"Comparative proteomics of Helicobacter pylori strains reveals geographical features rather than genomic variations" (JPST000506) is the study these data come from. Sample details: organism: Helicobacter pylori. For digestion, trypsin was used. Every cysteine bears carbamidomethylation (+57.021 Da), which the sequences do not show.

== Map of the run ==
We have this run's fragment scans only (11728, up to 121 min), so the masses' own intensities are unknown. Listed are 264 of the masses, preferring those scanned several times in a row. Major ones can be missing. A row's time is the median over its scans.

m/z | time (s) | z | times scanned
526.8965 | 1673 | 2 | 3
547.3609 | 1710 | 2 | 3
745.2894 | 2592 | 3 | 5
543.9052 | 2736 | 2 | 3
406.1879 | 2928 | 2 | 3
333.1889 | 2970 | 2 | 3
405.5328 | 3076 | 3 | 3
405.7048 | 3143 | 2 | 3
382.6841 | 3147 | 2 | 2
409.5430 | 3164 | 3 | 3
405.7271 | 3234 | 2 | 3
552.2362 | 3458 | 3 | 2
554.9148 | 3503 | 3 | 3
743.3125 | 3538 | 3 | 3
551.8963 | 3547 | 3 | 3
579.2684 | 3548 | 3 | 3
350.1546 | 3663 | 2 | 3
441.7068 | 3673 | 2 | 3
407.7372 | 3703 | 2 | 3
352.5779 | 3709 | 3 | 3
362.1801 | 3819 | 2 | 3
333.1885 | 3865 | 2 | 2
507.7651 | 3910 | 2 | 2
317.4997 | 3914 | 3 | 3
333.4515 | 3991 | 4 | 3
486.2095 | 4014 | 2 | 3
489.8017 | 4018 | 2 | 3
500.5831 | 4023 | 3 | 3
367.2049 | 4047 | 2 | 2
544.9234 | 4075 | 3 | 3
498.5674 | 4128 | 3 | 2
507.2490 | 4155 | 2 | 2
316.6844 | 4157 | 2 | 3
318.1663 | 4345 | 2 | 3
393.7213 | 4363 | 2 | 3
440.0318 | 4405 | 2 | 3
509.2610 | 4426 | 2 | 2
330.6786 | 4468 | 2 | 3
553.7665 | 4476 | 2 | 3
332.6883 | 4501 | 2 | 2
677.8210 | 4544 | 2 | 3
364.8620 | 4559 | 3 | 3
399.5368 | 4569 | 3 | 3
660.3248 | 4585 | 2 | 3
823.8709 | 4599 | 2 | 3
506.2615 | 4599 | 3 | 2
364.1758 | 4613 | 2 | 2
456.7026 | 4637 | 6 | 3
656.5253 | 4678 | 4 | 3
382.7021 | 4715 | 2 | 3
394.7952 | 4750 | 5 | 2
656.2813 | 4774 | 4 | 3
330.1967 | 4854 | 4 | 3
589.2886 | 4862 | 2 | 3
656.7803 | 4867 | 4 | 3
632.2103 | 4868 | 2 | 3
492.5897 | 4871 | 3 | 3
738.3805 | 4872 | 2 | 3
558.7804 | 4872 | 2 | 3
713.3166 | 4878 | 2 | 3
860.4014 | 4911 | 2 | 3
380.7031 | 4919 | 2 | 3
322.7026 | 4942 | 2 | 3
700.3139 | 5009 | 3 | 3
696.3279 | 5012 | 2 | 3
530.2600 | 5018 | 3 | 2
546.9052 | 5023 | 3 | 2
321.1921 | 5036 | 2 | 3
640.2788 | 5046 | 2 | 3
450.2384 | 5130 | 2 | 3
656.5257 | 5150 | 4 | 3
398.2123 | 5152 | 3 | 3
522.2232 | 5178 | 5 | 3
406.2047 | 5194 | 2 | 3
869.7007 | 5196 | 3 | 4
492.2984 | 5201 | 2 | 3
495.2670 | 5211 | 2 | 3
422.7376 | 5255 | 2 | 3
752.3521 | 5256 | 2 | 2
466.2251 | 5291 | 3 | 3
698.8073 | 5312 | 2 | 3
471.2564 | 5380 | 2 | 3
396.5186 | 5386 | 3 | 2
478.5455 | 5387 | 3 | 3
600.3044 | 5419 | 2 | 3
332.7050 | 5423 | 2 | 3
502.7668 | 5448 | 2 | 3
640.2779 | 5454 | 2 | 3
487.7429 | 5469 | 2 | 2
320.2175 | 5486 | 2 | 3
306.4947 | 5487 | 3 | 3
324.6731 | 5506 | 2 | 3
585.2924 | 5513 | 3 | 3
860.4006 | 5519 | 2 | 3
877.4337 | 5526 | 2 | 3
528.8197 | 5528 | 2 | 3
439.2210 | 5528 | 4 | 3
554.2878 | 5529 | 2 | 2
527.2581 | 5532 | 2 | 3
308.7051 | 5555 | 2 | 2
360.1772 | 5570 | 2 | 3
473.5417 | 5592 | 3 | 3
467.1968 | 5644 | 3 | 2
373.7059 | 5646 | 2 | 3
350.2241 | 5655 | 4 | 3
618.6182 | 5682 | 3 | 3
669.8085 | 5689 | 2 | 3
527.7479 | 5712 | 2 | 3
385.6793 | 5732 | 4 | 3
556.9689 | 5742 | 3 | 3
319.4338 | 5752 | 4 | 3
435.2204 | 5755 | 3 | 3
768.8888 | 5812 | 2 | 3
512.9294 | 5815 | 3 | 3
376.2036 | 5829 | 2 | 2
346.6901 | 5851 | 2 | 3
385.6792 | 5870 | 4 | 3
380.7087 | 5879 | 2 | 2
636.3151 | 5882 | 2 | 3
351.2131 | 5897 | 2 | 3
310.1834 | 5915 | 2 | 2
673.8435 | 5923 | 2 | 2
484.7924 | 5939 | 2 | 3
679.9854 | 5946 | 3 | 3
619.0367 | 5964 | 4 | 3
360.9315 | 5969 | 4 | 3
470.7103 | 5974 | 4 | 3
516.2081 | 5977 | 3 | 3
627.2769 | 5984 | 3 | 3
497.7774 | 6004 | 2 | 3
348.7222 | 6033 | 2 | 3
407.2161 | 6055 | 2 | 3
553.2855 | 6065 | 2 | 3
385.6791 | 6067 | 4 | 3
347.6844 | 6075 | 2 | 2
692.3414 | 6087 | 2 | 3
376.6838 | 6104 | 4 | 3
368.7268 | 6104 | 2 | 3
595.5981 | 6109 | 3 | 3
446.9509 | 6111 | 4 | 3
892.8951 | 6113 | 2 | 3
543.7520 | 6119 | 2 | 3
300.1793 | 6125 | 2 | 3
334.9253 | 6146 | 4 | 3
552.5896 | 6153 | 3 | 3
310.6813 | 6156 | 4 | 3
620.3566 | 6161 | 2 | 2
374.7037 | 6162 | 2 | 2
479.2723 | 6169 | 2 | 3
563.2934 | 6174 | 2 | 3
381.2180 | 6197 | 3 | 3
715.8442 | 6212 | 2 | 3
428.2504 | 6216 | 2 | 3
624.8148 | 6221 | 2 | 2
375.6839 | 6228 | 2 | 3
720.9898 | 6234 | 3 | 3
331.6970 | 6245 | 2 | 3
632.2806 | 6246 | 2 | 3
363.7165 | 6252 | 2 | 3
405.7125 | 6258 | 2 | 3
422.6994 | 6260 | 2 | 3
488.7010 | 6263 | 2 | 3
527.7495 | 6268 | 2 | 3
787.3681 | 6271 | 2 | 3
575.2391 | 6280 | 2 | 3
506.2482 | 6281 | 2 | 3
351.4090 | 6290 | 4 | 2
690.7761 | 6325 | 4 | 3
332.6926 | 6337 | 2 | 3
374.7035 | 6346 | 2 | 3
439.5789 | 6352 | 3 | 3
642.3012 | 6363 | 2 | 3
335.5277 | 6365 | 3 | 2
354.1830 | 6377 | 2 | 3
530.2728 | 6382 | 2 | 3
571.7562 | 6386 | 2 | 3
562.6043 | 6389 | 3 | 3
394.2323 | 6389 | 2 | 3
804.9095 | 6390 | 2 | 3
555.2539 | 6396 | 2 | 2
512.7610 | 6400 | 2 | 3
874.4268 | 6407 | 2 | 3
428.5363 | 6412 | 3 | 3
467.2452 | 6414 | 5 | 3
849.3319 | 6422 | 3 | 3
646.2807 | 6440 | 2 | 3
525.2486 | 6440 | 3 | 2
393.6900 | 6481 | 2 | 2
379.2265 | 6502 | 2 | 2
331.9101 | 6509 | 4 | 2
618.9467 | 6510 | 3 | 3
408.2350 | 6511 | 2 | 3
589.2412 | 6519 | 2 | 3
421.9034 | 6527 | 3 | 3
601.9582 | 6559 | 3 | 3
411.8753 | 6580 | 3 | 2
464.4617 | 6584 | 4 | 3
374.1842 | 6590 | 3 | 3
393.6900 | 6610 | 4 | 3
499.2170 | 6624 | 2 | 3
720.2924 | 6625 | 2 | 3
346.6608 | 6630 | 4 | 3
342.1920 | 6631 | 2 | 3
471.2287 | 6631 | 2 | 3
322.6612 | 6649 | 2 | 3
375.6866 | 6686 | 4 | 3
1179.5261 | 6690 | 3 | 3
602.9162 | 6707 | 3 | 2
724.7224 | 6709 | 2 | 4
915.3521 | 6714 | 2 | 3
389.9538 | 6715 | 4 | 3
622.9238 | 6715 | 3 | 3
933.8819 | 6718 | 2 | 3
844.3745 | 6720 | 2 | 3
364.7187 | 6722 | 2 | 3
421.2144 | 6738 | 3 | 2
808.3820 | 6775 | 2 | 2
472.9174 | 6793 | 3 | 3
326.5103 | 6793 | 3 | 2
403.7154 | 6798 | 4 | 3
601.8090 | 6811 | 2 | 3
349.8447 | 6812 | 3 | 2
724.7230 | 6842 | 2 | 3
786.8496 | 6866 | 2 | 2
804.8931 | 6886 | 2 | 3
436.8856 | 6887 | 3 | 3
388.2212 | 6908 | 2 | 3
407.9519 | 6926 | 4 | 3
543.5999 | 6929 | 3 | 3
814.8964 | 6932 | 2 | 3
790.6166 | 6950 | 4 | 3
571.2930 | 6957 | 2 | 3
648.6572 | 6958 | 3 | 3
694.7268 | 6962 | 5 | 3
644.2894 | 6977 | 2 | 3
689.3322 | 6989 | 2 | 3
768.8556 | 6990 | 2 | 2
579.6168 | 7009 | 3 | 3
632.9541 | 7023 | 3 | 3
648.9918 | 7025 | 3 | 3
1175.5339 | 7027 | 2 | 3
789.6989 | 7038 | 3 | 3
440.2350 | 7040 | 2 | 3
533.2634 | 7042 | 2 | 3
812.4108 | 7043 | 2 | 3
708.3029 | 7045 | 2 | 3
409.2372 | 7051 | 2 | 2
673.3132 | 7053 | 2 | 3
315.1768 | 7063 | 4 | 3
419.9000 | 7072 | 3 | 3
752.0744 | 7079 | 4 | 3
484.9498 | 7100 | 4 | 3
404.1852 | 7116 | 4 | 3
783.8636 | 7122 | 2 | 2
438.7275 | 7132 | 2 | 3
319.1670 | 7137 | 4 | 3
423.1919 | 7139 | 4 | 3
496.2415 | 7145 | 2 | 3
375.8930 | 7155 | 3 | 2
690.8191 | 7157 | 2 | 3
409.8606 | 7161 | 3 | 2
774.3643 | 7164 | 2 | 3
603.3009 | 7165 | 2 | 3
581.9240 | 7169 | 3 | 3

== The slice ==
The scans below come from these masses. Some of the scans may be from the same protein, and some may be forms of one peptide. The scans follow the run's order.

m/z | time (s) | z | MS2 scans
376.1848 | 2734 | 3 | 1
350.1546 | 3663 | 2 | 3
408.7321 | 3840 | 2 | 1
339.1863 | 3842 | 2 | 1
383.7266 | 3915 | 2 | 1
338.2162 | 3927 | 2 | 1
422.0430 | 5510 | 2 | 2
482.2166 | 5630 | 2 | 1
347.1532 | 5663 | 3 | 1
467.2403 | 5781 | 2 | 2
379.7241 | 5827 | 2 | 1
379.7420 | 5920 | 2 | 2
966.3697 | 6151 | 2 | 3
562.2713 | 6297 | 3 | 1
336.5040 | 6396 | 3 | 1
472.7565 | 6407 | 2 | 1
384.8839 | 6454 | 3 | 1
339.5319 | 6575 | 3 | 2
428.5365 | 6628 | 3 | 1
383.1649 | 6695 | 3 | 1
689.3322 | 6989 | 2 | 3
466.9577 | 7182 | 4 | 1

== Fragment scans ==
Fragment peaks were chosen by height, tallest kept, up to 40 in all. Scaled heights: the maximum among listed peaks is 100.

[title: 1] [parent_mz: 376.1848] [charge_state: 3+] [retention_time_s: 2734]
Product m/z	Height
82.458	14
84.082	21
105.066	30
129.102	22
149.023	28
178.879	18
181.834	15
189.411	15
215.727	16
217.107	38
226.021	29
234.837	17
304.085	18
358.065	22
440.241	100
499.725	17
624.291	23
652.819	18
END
Interpreted peaks: nothing assigned
Top hit: no confident match

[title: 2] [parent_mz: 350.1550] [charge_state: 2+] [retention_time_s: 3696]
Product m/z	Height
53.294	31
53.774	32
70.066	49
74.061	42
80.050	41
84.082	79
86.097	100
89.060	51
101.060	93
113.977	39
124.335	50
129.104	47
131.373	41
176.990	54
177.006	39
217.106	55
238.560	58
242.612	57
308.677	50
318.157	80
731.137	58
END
Interpreted peaks: nothing assigned
Top hit: unknown

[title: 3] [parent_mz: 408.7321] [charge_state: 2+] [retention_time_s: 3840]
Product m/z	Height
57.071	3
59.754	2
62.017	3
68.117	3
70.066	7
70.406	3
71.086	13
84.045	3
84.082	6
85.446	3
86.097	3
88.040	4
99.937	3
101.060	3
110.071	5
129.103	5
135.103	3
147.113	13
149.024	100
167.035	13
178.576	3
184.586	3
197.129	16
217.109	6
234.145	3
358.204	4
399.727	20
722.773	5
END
Interpreted peaks: nothing assigned
Top hit: none found

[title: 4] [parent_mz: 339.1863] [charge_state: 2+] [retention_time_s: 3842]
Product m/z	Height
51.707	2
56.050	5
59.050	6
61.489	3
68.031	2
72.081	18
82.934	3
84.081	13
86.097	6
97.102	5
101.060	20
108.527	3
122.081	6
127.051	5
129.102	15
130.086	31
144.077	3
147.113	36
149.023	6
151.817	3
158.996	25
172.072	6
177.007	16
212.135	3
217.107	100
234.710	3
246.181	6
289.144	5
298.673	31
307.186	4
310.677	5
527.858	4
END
Interpreted peaks: nothing assigned
Top hit: none found

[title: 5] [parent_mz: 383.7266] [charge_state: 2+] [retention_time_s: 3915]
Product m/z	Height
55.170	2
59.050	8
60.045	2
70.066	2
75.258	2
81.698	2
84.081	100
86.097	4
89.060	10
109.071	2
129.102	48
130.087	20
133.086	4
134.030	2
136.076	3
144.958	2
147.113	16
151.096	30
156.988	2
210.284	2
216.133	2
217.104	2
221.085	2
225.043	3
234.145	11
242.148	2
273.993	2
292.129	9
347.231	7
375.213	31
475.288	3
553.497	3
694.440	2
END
Interpreted peaks: y1 at 147.113; y2 at 234.145; y3 at 347.231; b3 at 292.129; y1-H2O at 129.102; y1-NH3 at 130.087; y2-H2O at 216.133; prec-NH3²⁺ at 375.213; Imm-S at 60.045; Imm-K-NH3 at 84.081; Imm-L/I at 86.097
Top hit: GSFKLSK 0.85
Source protein: Toxin (DD776_04965, A0A496JAL9)

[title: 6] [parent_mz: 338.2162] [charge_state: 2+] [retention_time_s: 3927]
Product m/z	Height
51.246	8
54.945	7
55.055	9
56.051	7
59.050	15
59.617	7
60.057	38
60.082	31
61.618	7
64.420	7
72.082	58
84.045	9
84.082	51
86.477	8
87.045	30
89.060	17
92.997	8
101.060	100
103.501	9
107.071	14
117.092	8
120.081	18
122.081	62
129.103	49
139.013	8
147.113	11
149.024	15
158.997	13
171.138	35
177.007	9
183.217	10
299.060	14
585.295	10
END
Interpreted peaks: nothing assigned
Top hit: unidentified

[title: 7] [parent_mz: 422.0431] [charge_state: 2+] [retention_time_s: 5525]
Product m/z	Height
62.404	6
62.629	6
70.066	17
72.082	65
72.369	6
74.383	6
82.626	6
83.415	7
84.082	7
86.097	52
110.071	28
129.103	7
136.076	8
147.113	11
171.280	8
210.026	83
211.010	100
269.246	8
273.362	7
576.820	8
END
Interpreted peaks: nothing assigned
Top hit: unidentified

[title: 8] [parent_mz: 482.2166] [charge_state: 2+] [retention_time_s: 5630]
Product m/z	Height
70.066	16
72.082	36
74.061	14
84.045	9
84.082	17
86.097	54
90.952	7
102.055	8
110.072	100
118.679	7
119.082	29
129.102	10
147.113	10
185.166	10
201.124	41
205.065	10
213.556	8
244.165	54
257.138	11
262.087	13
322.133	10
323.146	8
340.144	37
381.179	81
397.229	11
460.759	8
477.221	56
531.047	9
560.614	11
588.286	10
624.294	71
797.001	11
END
Interpreted peaks: nothing assigned
Top hit: not identified

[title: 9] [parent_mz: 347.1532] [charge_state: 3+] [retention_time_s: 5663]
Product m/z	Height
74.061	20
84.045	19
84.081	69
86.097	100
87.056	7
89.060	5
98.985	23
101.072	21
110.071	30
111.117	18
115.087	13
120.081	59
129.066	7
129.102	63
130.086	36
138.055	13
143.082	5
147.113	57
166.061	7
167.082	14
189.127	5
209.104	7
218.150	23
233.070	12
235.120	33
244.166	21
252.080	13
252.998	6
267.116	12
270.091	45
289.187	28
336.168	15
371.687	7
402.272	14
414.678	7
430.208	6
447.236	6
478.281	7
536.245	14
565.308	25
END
Interpreted peaks: nothing assigned
Top hit: unassigned

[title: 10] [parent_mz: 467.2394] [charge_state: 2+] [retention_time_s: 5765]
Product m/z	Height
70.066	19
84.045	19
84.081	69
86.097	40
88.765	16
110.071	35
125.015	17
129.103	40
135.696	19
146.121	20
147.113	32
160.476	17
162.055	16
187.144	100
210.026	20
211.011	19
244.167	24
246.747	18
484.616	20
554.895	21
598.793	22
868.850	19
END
Interpreted peaks: nothing assigned
Top hit: no confident match

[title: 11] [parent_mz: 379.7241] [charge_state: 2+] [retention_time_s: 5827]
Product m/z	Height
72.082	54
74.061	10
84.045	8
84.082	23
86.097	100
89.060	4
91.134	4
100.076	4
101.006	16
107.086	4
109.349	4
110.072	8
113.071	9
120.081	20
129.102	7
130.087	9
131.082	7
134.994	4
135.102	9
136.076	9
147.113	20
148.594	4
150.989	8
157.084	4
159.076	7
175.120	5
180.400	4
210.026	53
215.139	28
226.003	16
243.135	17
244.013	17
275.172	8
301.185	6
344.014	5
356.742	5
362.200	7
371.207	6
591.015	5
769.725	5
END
Interpreted peaks: nothing assigned
Top hit: unassigned

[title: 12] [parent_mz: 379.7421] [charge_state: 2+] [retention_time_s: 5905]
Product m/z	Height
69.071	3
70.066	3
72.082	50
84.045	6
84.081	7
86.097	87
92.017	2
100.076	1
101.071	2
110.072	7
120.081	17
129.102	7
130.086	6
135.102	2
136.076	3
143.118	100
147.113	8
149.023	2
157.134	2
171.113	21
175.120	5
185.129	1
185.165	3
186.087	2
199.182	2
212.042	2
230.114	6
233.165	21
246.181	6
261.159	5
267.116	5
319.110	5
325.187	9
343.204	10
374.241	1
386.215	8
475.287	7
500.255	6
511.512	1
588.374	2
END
Interpreted peaks: y1 at 147.113; y2 at 246.181; y3 at 374.241; y4 at 475.287; y5 at 588.374; b2 at 171.113; y1-H2O at 129.102; y1-NH3 at 130.086; a2 at 143.118; internal TQ at 230.114; internal LTQ-H2O at 325.187; internal LTQ at 343.204; Imm-V at 72.082; Imm-Q-NH3 at 84.045; Imm-K-NH3 at 84.081; Imm-L/I at 86.097; Imm-Q at 101.071
Top hit: AVLTQVK 0.90
Source protein: Transcription termination/antitermination protein NusA (nusA, Q9ZJA6)

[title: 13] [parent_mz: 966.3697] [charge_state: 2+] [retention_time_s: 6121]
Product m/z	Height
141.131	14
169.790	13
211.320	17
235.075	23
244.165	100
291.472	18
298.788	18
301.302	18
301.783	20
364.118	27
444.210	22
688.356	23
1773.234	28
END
Interpreted peaks: y2 at 244.165; b2 at 235.075; b3 at 364.118
Top hit: M[Oxidation]SESQSM[Oxidation]QEEMQDDPK 0.30; else M[Oxidation]SESQSMQEEM[Oxidation]QDDPK 0.30
The site of the modification is ambiguous.
Source protein: DUF417 domain-containing protein (ECC12_02050, A0A438PWU0), if the peptide is right

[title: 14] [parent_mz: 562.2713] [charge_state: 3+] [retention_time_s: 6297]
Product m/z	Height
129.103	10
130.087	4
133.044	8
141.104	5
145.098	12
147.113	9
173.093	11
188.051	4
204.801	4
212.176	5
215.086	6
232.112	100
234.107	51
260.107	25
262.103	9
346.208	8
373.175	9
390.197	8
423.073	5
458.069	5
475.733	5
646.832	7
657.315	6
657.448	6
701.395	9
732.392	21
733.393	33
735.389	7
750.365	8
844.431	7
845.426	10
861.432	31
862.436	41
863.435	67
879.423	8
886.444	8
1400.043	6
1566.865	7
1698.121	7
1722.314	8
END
Interpreted peaks: nothing assigned
Top hit: not identified

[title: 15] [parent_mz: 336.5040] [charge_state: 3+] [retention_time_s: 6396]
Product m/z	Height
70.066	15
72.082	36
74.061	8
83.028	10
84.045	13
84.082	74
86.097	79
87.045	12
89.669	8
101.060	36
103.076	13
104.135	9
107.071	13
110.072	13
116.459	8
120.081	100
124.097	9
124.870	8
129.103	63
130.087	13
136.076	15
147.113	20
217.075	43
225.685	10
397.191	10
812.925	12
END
Interpreted peaks: nothing assigned
Top hit: unassigned

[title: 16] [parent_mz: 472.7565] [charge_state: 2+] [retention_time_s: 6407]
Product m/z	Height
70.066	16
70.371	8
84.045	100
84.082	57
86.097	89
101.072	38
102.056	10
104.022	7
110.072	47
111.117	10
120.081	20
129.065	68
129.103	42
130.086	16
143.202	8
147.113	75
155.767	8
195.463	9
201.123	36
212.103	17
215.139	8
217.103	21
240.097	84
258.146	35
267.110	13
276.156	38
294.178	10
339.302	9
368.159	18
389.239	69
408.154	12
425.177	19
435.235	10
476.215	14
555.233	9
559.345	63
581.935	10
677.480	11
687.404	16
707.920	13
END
Interpreted peaks: y1 at 147.113; y2 at 276.156; y3 at 389.239; y5 at 559.345; y6 at 687.404; y1-H2O at 129.103; y1-NH3 at 130.086; y2-H2O at 258.146; b2-H2O at 240.097; b3-H2O at 368.159; b4-H2O at 425.177; a1 at 102.056; Imm-E-H2O at 84.045; Imm-K-NH3 at 84.082; Imm-L/I at 86.097; Imm-Q at 101.072
Top hit: EQQGLLEK 0.95
Source protein: Chaperone protein DnaJ (dnaJ, A0A1Q2PQG5)

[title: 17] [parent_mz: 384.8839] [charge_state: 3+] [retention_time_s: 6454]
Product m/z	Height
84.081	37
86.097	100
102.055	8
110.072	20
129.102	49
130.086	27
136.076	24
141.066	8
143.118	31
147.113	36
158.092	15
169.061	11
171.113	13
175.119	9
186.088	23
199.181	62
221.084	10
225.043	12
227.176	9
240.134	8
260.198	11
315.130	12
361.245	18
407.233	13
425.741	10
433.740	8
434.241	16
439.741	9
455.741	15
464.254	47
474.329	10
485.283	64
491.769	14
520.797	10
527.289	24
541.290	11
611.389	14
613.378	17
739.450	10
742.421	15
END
Interpreted peaks: nothing assigned
Top hit: unknown

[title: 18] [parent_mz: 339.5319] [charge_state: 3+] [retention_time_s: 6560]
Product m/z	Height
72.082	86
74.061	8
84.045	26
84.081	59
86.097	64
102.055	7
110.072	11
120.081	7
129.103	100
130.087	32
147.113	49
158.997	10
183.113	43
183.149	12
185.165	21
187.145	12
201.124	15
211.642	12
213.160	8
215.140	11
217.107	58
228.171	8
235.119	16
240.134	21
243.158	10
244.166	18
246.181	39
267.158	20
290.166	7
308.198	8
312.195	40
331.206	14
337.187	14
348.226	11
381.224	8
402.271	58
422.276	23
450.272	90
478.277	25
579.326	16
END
Interpreted peaks: y1 at 147.113; y1²⁺ at 74.061; y2 at 246.181; y4 at 402.271; y1-H2O at 129.103; y1-NH3 at 130.087; y2-H2O at 228.171; b2-H2O at 240.134; b3-H2O at 337.187; b4-H2O at 450.272; a1 at 102.055; Imm-V at 72.082; Imm-E-H2O at 84.045; Imm-K-NH3 at 84.081; Imm-L/I at 86.097
Top hit: EKPLM[Oxidation]GVVK 0.80
Source protein: Co-chaperonin GroES (groES, P0A0R3), if the peptide is right

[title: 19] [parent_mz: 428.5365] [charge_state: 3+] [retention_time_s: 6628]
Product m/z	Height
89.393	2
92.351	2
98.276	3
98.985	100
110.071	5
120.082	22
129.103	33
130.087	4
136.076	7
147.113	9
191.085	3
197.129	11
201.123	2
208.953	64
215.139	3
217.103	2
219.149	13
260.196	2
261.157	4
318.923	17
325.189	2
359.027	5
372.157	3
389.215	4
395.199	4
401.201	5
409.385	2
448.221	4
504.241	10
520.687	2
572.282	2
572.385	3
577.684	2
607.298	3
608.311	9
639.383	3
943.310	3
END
Interpreted peaks: y1 at 147.113; y1-H2O at 129.103; y1-NH3 at 130.087; y2-NH3 at 201.123; Imm-F at 120.082
Top hit: ETQGIFNEM[Oxidation]AK 0.60
Source protein: Labile enterotoxin output A (B0X41_07640, A0AB36KDV1), if the peptide is right

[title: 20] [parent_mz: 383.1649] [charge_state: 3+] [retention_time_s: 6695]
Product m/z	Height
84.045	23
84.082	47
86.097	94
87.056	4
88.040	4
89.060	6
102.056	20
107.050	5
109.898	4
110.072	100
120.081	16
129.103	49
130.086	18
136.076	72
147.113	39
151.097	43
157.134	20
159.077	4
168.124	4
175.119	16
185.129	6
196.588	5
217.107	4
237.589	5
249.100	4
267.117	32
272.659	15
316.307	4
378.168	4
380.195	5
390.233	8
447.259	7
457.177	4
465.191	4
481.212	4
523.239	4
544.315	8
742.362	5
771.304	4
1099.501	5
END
Interpreted peaks: nothing assigned
Top hit: unassigned

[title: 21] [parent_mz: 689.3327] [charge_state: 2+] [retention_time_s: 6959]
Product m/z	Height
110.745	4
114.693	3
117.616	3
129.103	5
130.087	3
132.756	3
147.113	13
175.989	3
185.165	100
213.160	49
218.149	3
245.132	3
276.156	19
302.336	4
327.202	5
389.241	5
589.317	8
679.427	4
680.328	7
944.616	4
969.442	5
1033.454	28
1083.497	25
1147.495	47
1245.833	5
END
Interpreted peaks: nothing assigned
Top hit: none found

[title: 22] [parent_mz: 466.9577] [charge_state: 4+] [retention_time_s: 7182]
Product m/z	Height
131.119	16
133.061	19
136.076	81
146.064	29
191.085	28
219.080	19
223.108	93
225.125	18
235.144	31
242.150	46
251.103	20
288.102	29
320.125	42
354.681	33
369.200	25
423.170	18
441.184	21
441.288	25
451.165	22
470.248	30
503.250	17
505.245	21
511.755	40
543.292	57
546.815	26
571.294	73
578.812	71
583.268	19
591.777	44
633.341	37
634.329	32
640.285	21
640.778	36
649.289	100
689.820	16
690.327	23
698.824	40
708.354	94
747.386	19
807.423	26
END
Interpreted peaks: y3 at 369.200; y4 at 470.248; y5 at 571.294; y6 at 708.354; y6²⁺ at 354.681; y7 at 807.423; y9²⁺ at 511.755; y10²⁺ at 591.777; y11²⁺ at 649.289; y12²⁺ at 698.824; b2 at 219.080; y9-NH3²⁺ at 503.250; y10-NH3²⁺ at 583.268; y11-H2O²⁺ at 640.285; y11-NH3²⁺ at 640.778; y12-H2O²⁺ at 689.820; b3-H2O at 288.102; b4-H2O at 451.165; a2 at 191.085; internal SY-CO at 223.108; internal SY at 251.103; Imm-Y at 136.076; y12-H2O²⁺+i at 690.327
Top hit: MSSYVN[Deamidated]CNTVHTTHGR 0.98
Source protein: OorB subunit of 2-oxoglutarate:acceptor oxidoreductase (oorB, O68229)

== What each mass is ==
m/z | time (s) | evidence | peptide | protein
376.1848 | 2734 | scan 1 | unassigned | -
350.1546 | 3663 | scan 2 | unassigned | -
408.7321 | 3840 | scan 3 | unassigned | -
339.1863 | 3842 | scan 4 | unassigned | -
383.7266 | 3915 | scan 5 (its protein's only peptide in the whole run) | GSFKLSK | Toxin (A0A496JAL9) (rests on one peptide)
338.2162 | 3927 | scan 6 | unassigned | -
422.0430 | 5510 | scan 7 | unassigned | -
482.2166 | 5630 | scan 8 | unassigned | -
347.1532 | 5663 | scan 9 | unassigned | -
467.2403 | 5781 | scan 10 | unassigned | -
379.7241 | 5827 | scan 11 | unassigned | -
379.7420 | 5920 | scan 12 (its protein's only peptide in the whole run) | AVLTQVK | nusA (rests on one peptide)
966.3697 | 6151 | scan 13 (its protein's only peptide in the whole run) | M[Oxidation]SESQSM[Oxidation]QEEMQDDPK (only a guess) | DUF417 domain-containing protein (A0A438PWU0), if the peptide is right (rests on one peptide)
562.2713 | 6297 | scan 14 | unassigned | -
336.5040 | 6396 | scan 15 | unassigned | -
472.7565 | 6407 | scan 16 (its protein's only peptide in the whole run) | EQQGLLEK | dnaJ (rests on one peptide)
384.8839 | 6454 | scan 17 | unassigned | -
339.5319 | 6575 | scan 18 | EKPLM[Oxidation]GVVK (uncertain) | groES, if the peptide is right
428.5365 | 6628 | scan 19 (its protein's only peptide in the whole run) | ETQGIFNEM[Oxidation]AK (uncertain) | Labile enterotoxin output A (A0AB36KDV1), if the peptide is right (rests on one peptide)
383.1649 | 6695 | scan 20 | unassigned | -
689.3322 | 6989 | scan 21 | unassigned | -
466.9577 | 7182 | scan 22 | MSSYVN[Deamidated]CNTVHTTHGR | oorB